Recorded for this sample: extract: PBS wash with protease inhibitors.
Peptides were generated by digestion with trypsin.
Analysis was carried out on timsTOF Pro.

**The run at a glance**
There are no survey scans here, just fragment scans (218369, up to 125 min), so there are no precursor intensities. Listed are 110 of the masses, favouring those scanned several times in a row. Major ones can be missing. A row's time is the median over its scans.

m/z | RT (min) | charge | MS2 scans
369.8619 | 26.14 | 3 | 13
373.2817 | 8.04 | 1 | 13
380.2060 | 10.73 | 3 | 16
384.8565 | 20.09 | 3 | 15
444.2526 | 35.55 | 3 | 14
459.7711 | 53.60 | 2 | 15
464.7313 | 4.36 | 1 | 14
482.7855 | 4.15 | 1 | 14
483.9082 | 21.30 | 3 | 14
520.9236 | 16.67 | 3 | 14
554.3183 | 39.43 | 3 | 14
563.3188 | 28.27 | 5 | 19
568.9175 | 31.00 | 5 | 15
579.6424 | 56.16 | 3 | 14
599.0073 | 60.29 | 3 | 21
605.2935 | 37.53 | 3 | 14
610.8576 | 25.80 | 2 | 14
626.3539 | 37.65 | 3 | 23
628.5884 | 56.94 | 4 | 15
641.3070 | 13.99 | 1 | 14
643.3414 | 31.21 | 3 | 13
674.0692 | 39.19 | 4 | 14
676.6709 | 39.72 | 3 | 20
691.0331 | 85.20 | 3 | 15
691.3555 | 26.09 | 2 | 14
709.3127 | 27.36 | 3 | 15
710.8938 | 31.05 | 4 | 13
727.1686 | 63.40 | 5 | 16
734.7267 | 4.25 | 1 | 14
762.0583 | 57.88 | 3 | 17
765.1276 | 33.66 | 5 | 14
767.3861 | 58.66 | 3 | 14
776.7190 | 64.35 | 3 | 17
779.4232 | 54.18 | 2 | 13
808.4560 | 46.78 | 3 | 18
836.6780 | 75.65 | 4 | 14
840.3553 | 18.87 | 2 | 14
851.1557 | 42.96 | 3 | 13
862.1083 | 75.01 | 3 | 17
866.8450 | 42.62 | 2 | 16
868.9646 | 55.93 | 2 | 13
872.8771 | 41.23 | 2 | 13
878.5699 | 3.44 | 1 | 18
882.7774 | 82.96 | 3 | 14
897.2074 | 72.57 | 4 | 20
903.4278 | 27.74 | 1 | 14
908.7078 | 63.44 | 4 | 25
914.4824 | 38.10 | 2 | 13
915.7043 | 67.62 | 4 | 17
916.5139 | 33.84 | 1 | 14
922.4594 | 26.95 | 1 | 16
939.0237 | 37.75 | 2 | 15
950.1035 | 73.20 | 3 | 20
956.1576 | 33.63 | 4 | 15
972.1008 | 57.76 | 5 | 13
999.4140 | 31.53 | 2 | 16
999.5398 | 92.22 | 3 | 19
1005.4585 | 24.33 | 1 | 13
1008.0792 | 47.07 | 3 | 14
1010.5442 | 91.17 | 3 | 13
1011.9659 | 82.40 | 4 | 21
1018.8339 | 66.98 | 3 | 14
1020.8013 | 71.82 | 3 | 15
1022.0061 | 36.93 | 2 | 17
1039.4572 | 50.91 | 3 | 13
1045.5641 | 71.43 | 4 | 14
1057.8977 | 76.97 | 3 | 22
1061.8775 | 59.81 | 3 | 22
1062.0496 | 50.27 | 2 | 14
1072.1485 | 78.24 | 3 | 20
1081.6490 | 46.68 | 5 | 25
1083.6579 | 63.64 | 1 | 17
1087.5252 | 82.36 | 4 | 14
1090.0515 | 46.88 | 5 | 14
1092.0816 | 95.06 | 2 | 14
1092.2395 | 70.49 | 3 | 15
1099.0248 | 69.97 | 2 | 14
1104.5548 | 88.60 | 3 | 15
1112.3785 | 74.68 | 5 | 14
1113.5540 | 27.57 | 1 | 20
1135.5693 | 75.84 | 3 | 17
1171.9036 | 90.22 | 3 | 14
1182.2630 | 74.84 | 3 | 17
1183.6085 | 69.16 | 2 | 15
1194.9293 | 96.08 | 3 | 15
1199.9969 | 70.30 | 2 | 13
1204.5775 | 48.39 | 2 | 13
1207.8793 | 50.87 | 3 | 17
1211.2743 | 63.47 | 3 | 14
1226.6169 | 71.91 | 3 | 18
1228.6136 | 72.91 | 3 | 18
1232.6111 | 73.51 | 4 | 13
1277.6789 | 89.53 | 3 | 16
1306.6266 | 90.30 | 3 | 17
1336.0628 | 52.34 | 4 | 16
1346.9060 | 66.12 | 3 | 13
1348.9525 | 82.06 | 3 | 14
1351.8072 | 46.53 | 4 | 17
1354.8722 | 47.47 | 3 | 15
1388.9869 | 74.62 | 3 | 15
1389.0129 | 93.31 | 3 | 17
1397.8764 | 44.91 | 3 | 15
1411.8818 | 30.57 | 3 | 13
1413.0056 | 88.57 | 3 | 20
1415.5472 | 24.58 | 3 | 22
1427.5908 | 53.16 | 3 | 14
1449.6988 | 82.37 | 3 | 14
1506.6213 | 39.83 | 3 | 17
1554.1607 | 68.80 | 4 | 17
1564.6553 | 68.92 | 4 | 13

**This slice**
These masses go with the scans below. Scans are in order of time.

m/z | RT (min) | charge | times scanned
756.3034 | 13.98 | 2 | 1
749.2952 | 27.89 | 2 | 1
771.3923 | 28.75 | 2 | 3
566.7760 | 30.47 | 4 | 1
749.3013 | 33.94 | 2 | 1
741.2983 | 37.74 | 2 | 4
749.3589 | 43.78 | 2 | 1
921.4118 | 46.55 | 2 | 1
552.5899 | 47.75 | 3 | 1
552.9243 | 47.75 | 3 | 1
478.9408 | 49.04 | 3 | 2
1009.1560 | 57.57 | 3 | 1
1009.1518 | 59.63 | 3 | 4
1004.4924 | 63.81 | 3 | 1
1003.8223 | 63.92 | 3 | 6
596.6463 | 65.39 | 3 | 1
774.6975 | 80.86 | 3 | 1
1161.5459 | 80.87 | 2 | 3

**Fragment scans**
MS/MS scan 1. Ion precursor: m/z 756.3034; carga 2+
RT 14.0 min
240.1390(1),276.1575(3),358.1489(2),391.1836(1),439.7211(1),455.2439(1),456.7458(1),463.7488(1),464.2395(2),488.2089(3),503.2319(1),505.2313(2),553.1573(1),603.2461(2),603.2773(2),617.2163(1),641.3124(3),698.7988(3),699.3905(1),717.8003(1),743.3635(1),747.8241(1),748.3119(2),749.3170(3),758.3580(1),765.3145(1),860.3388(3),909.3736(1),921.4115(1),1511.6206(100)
Peaks accounted for:
  276.16 y_2
  391.18 y_3
  505.23 y_4
  698.80 y_11(2+)
  488.21 b_4
  603.25 b_5
  860.34 b_7
  1511.62 parent
Plausible peptides:
1. DRTDDEQFNDEK	90%

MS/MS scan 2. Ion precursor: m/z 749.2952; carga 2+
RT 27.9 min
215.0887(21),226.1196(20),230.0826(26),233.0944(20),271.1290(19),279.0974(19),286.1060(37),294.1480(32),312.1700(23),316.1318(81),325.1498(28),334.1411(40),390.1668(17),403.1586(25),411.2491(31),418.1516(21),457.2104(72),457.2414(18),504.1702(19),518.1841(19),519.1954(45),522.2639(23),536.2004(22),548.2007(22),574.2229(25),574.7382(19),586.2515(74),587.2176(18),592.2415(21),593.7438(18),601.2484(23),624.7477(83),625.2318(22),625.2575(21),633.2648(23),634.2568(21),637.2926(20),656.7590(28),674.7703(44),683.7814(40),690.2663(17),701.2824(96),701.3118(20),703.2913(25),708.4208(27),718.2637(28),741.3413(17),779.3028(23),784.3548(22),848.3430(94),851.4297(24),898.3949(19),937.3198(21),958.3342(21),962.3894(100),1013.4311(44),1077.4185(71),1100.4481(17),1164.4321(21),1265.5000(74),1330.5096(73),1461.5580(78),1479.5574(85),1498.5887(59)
Peaks accounted for:
  294.15 y_2
  457.21 y_3
  586.25 y_4
  701.28 y_5
  848.34 y_6
  962.39 y_7
  1077.42 y_8
  1164.43 y_9
  1265.50 y_10
  683.78 y_11(2+)
  233.09 b_2
  334.14 b_3
  536.20 b_5
  898.39 y_7-64
  1100.45 y_9-64
  574.22 y_9-17(2+)
  624.75 y_10-17(2+)
  674.77 y_11-18(2+)
  215.09 b_2-18
  316.13 b_3-18
  403.16 b_4-18
  518.18 b_5-18
  779.30 b_7-18
Plausible peptides:
1. MTTSDNFDEYM(ox)K	99%

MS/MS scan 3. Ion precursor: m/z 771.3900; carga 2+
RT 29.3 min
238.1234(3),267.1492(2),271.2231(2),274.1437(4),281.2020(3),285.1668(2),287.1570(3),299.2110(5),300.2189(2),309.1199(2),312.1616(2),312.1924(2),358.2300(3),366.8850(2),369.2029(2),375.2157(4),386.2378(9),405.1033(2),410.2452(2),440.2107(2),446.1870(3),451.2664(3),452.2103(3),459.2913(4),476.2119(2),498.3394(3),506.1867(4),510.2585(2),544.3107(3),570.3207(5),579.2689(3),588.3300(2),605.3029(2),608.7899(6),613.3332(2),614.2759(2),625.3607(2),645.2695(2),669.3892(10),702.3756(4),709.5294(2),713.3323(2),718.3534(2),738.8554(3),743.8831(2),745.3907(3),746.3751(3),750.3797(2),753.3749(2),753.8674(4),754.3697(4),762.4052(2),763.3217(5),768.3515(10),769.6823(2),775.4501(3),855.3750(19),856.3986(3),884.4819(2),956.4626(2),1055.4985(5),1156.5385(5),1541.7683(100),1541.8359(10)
Peaks accounted for:
  768.35 y_6
  855.38 y_7
  1055.50 y_9
  1156.54 y_10
  299.21 b_3
  386.24 b_4
  588.33 b_6
  285.17 y_2-18
  446.19 y_3-17
  281.20 b_3-18
  570.32 b_6-18
  669.39 b_7-18
  1541.77 parent
Plausible peptides:
1. GKISTTVSGFTC(cam)QR	90%

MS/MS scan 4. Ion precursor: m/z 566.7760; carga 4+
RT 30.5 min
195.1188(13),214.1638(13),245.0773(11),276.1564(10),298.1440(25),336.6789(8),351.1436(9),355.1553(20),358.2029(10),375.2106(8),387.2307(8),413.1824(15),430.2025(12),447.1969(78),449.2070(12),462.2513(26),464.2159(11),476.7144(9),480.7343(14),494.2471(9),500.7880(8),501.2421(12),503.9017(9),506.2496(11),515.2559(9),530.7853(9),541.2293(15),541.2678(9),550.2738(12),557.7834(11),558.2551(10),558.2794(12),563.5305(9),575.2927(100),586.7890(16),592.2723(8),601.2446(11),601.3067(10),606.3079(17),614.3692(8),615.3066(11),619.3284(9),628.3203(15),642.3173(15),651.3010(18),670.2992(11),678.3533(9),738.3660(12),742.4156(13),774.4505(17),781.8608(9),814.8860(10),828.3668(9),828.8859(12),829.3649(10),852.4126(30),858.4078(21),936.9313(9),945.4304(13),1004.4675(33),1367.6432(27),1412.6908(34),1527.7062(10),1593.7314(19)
Peaks accounted for:
  276.16 y_2
  462.25 y_4
  738.37 y_6
  852.41 y_8
  447.20 b_3
  575.29 b_4
  336.68 b_5(2+)
  858.41 b_7
  558.28 b_9(2+)
  642.32 b_11(2+)
  1412.69 b_12
  945.43 b_17(2+)
  358.20 y_3-17
  936.93 b_17-17(2+)
Plausible peptides:
1. (fo)-RFDKPADEKPAEGGEFSVEK	85%

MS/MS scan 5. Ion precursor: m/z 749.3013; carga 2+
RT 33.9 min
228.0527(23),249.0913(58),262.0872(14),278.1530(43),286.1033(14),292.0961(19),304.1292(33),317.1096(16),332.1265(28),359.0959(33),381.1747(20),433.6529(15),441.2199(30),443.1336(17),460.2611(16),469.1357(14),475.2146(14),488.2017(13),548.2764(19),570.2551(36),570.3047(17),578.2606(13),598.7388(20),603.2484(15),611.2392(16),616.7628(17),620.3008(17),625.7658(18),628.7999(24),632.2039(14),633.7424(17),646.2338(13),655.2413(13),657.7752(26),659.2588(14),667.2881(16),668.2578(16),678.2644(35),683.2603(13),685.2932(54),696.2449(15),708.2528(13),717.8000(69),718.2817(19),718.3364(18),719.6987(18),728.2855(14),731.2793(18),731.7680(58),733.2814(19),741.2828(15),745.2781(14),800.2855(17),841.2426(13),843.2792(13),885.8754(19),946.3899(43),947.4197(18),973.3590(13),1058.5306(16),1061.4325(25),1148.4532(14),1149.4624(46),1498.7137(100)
Peaks accounted for:
  278.15 y_2
  441.22 y_3
  570.26 y_4
  685.29 y_5
  946.39 y_7
  1061.43 y_8
  1148.45 y_9
  249.09 b_2
  667.29 y_5-18
  668.26 y_5-17
  332.13 b_3-18
  488.20 b_5-64
  317.11 SDN internal
Plausible peptides:
1. M(ox)TTSDNFDEYMK	99%

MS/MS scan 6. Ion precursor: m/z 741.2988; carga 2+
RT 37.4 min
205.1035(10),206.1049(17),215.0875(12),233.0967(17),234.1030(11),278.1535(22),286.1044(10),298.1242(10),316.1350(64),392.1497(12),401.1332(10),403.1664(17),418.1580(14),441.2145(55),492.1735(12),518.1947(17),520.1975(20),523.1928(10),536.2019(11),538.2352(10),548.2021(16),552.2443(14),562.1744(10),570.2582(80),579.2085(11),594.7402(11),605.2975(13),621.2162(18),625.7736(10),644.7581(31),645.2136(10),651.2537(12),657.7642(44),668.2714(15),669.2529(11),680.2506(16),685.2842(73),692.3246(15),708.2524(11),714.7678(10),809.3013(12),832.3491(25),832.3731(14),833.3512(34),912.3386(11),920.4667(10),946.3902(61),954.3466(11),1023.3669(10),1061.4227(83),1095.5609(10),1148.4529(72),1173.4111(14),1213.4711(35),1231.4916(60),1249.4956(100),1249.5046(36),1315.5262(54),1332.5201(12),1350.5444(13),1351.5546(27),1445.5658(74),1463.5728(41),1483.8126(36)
Relative to scan 2, the neutral mass is about 15.99 Da lighter. Recurring here: scan 2's b_2 and b_5. Moved by the same mass: that scan's y_2 to 278.15, y_3 to 441.21, y_4 to 570.26, y_5 to 685.28, y_6 to 832.35.
Peaks accounted for:
  278.15 y_2
  441.21 y_3
  570.26 y_4
  685.28 y_5
  832.35 y_6
  946.39 y_7
  1061.42 y_8
  1148.45 y_9
  1249.50 y_10
  1350.54 y_11
  233.10 b_2
  536.20 b_5
  912.34 b_8
  552.24 y_4-18
  1231.49 y_10-18
  1332.52 y_11-18
  215.09 b_2-18
  316.14 b_3-18
  403.17 b_4-18
  518.19 b_5-18
  1023.37 b_9-18
  205.10 a_2
  418.16 TSDN internal
  492.17 DNFD internal
Plausible peptides:
1. MTTSDNFDEYMK	99%

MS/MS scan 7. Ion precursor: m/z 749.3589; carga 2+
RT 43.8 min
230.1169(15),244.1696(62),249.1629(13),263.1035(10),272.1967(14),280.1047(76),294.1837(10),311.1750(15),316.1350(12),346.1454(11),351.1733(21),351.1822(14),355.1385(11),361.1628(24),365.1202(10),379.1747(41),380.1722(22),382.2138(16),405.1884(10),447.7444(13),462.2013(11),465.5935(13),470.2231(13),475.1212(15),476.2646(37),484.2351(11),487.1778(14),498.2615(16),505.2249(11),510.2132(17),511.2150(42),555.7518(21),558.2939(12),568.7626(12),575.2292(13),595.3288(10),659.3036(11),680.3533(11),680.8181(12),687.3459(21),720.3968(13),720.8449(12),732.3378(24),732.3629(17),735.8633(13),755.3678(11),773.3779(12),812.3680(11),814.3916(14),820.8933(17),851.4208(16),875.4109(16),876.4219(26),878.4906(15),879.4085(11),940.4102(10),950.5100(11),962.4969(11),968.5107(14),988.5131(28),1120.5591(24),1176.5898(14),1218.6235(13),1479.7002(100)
Peaks accounted for:
  244.17 y_2
  558.29 y_5
  687.35 y_6
  875.41 y_8
  988.51 y_9
  1218.62 y_11
  280.10 b_2
  379.17 b_3
  510.21 b_4
  940.41 b_8
  361.16 b_3-18
  462.20 b_8-17(2+)
  351.17 a_3
Plausible peptides:
1. (fo)-HNVMISTEWGAPK	80%

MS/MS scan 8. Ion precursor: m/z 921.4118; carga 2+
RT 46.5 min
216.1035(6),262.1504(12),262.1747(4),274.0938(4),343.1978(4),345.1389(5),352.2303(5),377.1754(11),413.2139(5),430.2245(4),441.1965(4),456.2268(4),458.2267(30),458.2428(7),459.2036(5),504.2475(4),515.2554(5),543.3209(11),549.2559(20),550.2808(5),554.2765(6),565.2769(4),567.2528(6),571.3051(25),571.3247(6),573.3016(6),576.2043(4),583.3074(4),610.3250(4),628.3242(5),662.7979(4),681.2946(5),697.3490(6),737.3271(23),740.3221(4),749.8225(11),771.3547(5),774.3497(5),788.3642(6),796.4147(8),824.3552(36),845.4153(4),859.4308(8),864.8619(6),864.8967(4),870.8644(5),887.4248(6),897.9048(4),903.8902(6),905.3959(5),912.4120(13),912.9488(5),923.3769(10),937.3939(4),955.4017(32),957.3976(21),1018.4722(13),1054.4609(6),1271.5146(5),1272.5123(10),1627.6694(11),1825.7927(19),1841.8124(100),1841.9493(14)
Peaks accounted for:
  262.15 y_2
  377.18 y_3
  549.26 y_5
  737.33 y_7
  824.36 y_8
  955.40 y_9
  1054.46 y_10
  1271.51 y_12
  749.82 y_14(2+)
  1627.67 y_15
  864.86 y_16(2+)
  458.23 b_4
  571.31 b_5
  628.32 b_6
  788.36 b_7
  887.42 b_8
  1018.47 b_9
  937.39 y_9-18
  441.20 b_4-17
  554.28 b_5-17
  610.33 b_6-18
  430.22 a_4
  859.43 a_8
  912.41 parent-18(2+)
  1841.81 parent
  345.14 TEN internal
Plausible peptides:
1. ITENIGC(cam)VMSGMTADSR	99%

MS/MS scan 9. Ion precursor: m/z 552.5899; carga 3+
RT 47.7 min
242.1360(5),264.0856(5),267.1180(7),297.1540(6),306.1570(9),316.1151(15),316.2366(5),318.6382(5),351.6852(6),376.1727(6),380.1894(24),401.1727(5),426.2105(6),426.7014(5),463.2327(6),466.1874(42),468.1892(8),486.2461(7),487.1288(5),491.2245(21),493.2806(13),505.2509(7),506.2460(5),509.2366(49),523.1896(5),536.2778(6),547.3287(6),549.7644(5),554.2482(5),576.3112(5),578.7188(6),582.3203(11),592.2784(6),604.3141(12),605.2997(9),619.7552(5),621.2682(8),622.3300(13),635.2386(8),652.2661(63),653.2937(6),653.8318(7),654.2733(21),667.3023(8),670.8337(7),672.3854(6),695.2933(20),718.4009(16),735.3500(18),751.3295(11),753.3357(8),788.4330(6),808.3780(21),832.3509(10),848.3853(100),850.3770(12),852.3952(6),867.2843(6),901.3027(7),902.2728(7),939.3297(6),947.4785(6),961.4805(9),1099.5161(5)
Peaks accounted for:
  306.16 y_2
  466.19 y_3
  652.27 y_4
  751.33 y_5
  376.17 y_5(2+)
  848.39 y_6
  961.48 y_7
  549.76 y_8(2+)
  670.83 y_10(2+)
  735.35 y_11(2+)
  316.12 b_3
  695.29 b_6
  808.38 b_7
  635.24 y_4-17
  667.30 a_6
  380.19 IEH internal
Plausible peptides:
1. GEEIEHIPVWC(cam)MR	99%

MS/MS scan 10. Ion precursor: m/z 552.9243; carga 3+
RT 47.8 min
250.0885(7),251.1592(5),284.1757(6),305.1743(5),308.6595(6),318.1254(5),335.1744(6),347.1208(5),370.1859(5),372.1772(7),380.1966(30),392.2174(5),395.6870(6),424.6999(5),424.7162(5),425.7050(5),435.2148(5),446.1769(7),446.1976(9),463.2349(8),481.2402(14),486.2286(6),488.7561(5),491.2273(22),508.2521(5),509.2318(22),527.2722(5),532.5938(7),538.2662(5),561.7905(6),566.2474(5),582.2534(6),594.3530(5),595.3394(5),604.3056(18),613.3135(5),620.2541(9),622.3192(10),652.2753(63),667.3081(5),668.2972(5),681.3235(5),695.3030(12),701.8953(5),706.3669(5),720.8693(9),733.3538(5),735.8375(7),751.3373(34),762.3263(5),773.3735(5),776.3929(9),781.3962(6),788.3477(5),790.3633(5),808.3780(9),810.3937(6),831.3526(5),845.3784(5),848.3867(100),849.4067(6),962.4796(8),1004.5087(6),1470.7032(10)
Peaks accounted for:
  652.28 y_4
  751.34 y_5
  848.39 y_6
  424.70 y_6(2+)
  481.24 y_7(2+)
  695.30 b_6
  808.38 b_7
  1004.51 b_9
  318.13 y_4-17(2+)
  831.35 y_6-17
  790.36 b_7-18
  395.69 b_7-18(2+)
  667.31 a_6
  372.18 EEI internal
Plausible peptides:
1. GEEIEHIPVWC(cam)MR at M+1	75%

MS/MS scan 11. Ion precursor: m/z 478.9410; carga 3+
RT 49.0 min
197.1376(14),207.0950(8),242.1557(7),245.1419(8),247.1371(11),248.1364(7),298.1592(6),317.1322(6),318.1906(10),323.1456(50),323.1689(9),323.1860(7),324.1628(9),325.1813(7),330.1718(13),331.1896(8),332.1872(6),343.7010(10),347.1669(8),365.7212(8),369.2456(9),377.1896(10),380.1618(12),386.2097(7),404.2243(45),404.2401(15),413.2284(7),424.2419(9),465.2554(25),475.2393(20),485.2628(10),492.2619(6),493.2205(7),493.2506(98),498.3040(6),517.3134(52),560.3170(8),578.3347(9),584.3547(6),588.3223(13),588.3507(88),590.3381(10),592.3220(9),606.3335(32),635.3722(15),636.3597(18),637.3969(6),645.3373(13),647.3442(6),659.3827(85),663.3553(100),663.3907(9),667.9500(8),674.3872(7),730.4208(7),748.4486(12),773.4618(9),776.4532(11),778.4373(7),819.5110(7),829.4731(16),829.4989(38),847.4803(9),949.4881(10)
Peaks accounted for:
  404.22 y_4
  517.31 y_5
  588.35 y_6
  659.38 y_7
  829.50 y_9
  323.15 b_4
  493.25 b_6
  606.33 b_7
  663.36 b_8
  332.19 b_8(2+)
  776.45 b_9
  847.48 b_10
  424.24 b_10(2+)
  330.17 y_3-17
  386.21 y_4-18
  475.24 b_6-18
  588.32 b_7-18
  645.34 b_8-18
  829.47 b_10-18
  465.26 a_6
  748.45 a_9
Plausible peptides:
1. HGGALGLGLAALGTAR	99%

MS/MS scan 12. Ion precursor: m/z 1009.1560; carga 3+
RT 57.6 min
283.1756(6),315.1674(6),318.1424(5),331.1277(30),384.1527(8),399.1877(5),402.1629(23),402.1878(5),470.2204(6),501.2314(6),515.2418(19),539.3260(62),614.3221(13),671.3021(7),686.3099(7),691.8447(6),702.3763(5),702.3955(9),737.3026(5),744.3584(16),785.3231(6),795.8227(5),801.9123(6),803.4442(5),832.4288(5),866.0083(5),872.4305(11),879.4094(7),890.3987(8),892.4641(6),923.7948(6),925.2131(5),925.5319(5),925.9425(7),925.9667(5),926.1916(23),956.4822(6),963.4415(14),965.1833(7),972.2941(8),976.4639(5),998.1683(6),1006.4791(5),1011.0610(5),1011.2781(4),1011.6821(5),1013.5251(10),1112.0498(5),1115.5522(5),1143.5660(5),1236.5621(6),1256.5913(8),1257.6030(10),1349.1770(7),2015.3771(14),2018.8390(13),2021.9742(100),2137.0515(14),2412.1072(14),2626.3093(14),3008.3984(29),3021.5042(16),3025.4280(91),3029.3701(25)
Peaks accounted for:
  539.33 y_5
  702.40 y_6
  803.44 y_7
  2412.11 y_21
  331.13 b_4
  402.16 b_5
  515.24 b_6
  614.32 b_7
  890.40 b_9
  384.15 b_5-18
  283.18 PGK internal
  671.30 PGKPMC(cam) internal
Plausible peptides:
1. SGDAAIVEM(ox)VPGKPMC(cam)VE(me)SFSTYPPLGR	20%
2. SGDAAIVEM(ox)VPGK(me)PMC(cam)VESFSTYPPLGR	10%
Too few site-determining ions to place the modification firmly.

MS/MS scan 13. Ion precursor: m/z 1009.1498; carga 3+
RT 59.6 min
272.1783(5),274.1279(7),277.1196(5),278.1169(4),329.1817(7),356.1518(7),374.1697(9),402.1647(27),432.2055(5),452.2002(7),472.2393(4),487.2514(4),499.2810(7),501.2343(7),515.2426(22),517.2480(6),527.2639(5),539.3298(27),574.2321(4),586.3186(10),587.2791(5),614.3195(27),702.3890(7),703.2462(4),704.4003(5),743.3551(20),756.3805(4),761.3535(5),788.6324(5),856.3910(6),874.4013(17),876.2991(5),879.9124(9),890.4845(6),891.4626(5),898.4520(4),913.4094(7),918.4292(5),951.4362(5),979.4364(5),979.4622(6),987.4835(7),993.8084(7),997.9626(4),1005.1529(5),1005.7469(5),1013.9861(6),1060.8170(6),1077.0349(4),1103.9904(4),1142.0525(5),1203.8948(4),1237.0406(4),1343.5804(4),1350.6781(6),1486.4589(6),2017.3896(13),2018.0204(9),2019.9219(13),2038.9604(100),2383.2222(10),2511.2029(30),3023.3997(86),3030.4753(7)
Peaks accounted for:
  539.33 y_5
  702.39 y_6
  890.48 y_8
  1142.05 y_20(2+)
  2511.20 y_22
  402.16 b_5
  515.24 b_6
  614.32 b_7
  743.36 b_8
  874.40 b_9
  879.91 b_17(2+)
  951.44 b_18(2+)
  856.39 b_9-18
  1350.68 b_14-18
  374.17 a_5
  487.25 a_6
  586.32 a_7
  527.26 P(ox)GKPM internal
Plausible peptides:
1. SGDAAIVEMVP(ox)GKPMC(cam)VE(me)SFSTYPPLGR	25%
2. SGDAAIVEMVPGKPM(ox)C(cam)VE(me)SFSTYPPLGR	5%
Too few site-determining ions to place the modification firmly.

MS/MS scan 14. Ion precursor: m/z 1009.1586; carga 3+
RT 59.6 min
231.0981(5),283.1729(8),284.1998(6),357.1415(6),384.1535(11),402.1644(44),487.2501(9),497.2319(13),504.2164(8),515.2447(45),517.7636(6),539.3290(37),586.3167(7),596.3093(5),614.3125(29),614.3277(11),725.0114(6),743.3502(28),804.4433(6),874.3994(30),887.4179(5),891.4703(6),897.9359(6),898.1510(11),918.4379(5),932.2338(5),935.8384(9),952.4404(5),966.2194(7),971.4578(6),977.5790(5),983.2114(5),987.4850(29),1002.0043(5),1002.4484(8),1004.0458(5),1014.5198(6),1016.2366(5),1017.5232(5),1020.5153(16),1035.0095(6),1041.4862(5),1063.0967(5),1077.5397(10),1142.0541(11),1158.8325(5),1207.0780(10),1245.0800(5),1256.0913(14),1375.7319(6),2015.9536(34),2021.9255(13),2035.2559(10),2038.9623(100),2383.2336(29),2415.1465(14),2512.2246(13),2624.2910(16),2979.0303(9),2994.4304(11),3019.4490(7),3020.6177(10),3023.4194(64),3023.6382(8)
Peaks accounted for: none made
Plausible peptides: unknown

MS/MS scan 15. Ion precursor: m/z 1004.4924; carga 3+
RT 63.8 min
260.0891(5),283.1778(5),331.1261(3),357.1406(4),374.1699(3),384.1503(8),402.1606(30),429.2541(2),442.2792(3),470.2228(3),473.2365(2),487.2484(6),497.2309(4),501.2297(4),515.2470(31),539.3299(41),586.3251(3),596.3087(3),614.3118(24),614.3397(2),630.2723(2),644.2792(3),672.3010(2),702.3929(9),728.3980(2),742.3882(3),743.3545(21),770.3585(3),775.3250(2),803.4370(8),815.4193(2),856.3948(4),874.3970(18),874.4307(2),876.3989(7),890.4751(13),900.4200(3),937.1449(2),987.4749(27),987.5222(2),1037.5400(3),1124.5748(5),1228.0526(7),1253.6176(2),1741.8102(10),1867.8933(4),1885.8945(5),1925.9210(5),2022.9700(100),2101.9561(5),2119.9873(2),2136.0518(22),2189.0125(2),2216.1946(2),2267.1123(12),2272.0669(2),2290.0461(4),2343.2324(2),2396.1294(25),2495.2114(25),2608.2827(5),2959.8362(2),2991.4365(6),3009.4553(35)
Peaks accounted for:
  442.28 y_4
  539.33 y_5
  702.39 y_6
  803.44 y_7
  890.48 y_8
  1037.54 y_9
  1124.57 y_10
  1253.62 y_11
  1925.92 y_17
  2022.97 y_18
  260.09 b_3
  331.13 b_4
  402.16 b_5
  515.25 b_6
  614.31 b_7
  743.35 b_8
  384.15 b_5-18
  497.23 b_6-18
  596.31 b_7-18
  1741.81 b_17-17
  1228.05 b_23-18(2+)
  374.17 a_5
  487.25 a_6
  283.18 PGK internal
Plausible peptides:
1. SGDAAIVEM(ox)VPGKPMC(cam)VESFSTYPPLGR	50%
2. SGDAAIVEMVPGKPM(ox)C(cam)VESFSTYPPLGR	35%
Too few site-determining ions to place the modification firmly.

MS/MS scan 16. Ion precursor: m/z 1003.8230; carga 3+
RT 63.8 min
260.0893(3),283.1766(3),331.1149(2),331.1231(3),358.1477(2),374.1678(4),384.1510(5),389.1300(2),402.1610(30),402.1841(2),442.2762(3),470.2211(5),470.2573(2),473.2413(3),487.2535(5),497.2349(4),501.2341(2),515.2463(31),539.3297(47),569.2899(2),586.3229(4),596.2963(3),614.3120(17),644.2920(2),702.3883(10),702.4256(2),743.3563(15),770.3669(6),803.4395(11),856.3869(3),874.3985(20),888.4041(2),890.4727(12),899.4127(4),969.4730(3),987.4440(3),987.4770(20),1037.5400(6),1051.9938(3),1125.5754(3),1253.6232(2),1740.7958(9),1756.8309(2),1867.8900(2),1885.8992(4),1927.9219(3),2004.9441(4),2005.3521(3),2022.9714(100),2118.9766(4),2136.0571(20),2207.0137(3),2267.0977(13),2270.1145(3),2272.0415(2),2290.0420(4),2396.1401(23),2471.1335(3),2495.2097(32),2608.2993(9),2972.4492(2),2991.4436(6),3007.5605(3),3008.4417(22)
Peaks accounted for: none made
Plausible peptides: no peptide assigned

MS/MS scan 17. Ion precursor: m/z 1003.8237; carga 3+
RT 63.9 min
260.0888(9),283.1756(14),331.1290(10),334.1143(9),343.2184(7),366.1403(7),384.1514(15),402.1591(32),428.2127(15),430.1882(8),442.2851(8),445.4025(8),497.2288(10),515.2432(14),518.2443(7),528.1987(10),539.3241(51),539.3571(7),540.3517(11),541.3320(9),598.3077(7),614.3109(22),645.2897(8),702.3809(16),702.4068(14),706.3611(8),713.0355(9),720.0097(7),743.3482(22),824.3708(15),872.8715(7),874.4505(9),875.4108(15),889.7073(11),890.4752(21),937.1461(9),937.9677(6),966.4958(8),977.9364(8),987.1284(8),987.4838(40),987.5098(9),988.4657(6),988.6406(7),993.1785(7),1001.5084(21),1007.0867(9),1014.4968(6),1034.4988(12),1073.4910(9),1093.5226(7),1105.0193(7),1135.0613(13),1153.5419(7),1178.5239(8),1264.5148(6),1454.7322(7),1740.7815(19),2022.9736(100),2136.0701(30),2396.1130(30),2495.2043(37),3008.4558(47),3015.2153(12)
Peaks accounted for: none made
Plausible peptides: no peptide assigned

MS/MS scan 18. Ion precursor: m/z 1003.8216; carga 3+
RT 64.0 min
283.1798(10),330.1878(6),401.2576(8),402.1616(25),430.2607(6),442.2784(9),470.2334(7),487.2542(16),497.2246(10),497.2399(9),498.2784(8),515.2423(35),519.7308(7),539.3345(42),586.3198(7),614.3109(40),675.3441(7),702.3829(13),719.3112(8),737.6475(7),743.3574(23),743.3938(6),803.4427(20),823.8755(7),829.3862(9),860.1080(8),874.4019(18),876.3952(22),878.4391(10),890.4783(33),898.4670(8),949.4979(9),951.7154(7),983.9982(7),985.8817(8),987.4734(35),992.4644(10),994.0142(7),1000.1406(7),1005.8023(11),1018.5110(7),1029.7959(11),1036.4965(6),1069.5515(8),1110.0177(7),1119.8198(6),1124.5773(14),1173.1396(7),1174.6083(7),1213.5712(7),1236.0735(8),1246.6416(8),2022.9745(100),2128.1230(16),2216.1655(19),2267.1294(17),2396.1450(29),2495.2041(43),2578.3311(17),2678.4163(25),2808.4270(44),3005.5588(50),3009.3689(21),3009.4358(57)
Peaks accounted for: none made
Plausible peptides: unassigned

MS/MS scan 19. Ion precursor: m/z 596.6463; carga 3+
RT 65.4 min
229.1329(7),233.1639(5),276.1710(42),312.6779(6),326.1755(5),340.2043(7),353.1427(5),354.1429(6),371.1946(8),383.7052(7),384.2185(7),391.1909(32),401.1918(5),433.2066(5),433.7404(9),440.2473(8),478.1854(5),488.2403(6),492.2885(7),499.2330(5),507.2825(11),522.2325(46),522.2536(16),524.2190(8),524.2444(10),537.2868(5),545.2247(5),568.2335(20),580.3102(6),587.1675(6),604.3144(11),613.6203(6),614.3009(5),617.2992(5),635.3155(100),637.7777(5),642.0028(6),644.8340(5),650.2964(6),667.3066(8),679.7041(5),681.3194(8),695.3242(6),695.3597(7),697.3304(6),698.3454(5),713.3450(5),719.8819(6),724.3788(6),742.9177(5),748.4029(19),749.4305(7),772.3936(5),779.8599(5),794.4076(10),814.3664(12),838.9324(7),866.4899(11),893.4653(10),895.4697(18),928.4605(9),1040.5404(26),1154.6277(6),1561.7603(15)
Peaks accounted for:
  276.17 y_2
  391.19 y_3
  522.23 y_4
  635.32 y_5
  748.40 y_6
  895.47 y_7
  1561.76 y_13
  580.31 b_5
  695.32 b_6
  794.41 b_7
  893.47 b_8
  1040.54 b_9
  617.30 y_5-18
  772.39 y_13-18(2+)
  354.14 SEH internal
Plausible peptides:
1. LISEHDVVFLLMDTR	99%

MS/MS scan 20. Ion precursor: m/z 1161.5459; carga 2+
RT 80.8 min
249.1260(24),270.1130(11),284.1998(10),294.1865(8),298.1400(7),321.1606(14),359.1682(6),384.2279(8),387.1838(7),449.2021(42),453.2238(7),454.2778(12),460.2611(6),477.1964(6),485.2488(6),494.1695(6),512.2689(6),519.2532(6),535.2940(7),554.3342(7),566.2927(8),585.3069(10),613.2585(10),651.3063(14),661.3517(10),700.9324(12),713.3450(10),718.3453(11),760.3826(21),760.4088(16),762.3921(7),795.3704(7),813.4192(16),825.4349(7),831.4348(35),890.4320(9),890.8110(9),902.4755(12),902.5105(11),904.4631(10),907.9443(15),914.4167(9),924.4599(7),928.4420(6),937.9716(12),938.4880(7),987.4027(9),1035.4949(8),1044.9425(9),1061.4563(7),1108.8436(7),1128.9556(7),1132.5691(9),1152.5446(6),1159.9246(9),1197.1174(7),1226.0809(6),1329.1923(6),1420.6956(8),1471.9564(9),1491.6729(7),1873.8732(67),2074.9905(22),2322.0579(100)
Peaks accounted for:
  519.25 y_4
  914.42 y_7
  1061.46 y_8
  1491.67 y_12
  1873.87 y_16
  249.13 b_2
  449.20 b_4
  760.38 b_7
  831.43 b_8
  902.48 b_9
  1132.57 b_11
  928.44 y_16-18(2+)
  813.42 b_8-18
  1152.54 parent-18(2+)
  298.14 AEP internal
  585.31 PLTAAM internal
Plausible peptides:
1. TFAEPLTAAMVEFYTMSQER	90%

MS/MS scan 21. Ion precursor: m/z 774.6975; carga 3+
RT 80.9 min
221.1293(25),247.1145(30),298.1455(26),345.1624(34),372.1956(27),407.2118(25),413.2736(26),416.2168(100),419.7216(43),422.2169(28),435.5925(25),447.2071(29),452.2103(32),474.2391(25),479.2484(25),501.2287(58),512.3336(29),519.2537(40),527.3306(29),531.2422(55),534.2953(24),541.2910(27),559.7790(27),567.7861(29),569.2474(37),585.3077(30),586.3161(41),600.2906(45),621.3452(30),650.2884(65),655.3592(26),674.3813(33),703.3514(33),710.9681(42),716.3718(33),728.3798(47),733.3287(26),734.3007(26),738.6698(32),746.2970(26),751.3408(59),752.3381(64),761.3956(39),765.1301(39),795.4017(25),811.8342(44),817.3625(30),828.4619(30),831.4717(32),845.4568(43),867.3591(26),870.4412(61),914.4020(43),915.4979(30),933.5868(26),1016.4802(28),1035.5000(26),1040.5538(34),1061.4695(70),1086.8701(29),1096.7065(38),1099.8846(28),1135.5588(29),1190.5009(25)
The same neutral mass as scan 20, in a different charge state and at about the same time. The peaks in common include that scan's y_4, y_7 and y_8.
Peaks accounted for:
  519.25 y_4
  650.29 y_5
  751.34 y_6
  914.40 y_7
  1061.47 y_8
  531.24 y_8(2+)
  1190.50 y_9
  733.33 y_6-18
  734.30 y_6-17
  221.13 a_2
Plausible peptides:
1. TFAEPLTAAMVEFYTMSQER	90%

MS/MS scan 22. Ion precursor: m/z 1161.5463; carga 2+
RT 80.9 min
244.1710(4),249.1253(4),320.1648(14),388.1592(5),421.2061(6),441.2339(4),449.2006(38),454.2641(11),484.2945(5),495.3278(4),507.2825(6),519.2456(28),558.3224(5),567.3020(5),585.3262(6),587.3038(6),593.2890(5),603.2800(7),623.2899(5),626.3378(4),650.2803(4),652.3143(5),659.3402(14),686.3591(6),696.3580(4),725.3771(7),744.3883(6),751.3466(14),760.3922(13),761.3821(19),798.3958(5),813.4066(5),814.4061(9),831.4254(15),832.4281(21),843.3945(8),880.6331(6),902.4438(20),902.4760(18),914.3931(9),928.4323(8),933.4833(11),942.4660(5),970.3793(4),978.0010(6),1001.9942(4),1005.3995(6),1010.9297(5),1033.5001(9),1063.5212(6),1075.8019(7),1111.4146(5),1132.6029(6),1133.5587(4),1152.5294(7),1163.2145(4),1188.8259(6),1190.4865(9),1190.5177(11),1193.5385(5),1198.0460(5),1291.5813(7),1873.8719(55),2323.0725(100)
Same precursor as scan 20 and at about the same time. Recurring here: scan 20's b_2, b_4, b_7, b_8, b_9, y_4 and y_16.
Peaks accounted for:
  519.25 y_4
  650.28 y_5
  751.35 y_6
  914.39 y_7
  1190.52 y_9
  1873.87 y_16
  249.13 b_2
  320.16 b_3
  449.20 b_4
  659.34 b_6
  760.39 b_7
  831.43 b_8
  902.48 b_9
  1033.50 b_10
  928.43 y_16-18(2+)
  813.41 b_8-18
  421.21 a_4
  1152.53 parent-18(2+)
  441.23 EPLT internal
  454.26 PLTAA internal
Plausible peptides:
1. TFAEPLTAAMVEFYTMSQER	99%

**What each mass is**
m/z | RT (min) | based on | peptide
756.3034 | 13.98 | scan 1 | DRTDDEQFNDEK
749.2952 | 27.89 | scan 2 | MTTSDNFDEYM(ox)K
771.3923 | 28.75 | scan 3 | GKISTTVSGFTC(cam)QR
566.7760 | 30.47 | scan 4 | (fo)-RFDKPADEKPAEGGEFSVEK
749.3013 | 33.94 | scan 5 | M(ox)TTSDNFDEYMK
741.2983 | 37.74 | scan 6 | MTTSDNFDEYMK
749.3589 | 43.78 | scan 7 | (fo)-HNVMISTEWGAPK (uncertain)
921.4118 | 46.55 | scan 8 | ITENIGC(cam)VMSGMTADSR
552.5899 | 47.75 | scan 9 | GEEIEHIPVWC(cam)MR
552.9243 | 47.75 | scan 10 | GEEIEHIPVWC(cam)MR at M+1 (uncertain)
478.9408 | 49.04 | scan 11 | HGGALGLGLAALGTAR
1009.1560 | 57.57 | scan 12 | SGDAAIVEM(ox)VPGKPMC(cam)VE(me)SFSTYPPLGR (only a guess)
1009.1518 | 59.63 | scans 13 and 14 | SGDAAIVEMVP(ox)GKPMC(cam)VE(me)SFSTYPPLGR (only a guess)
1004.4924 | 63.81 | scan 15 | SGDAAIVEM(ox)VPGKPMC(cam)VESFSTYPPLGR (site uncertain)
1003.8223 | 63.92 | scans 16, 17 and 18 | unassigned
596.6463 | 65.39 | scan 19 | LISEHDVVFLLMDTR
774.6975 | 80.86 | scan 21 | TFAEPLTAAMVEFYTMSQER
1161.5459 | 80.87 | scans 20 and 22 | TFAEPLTAAMVEFYTMSQER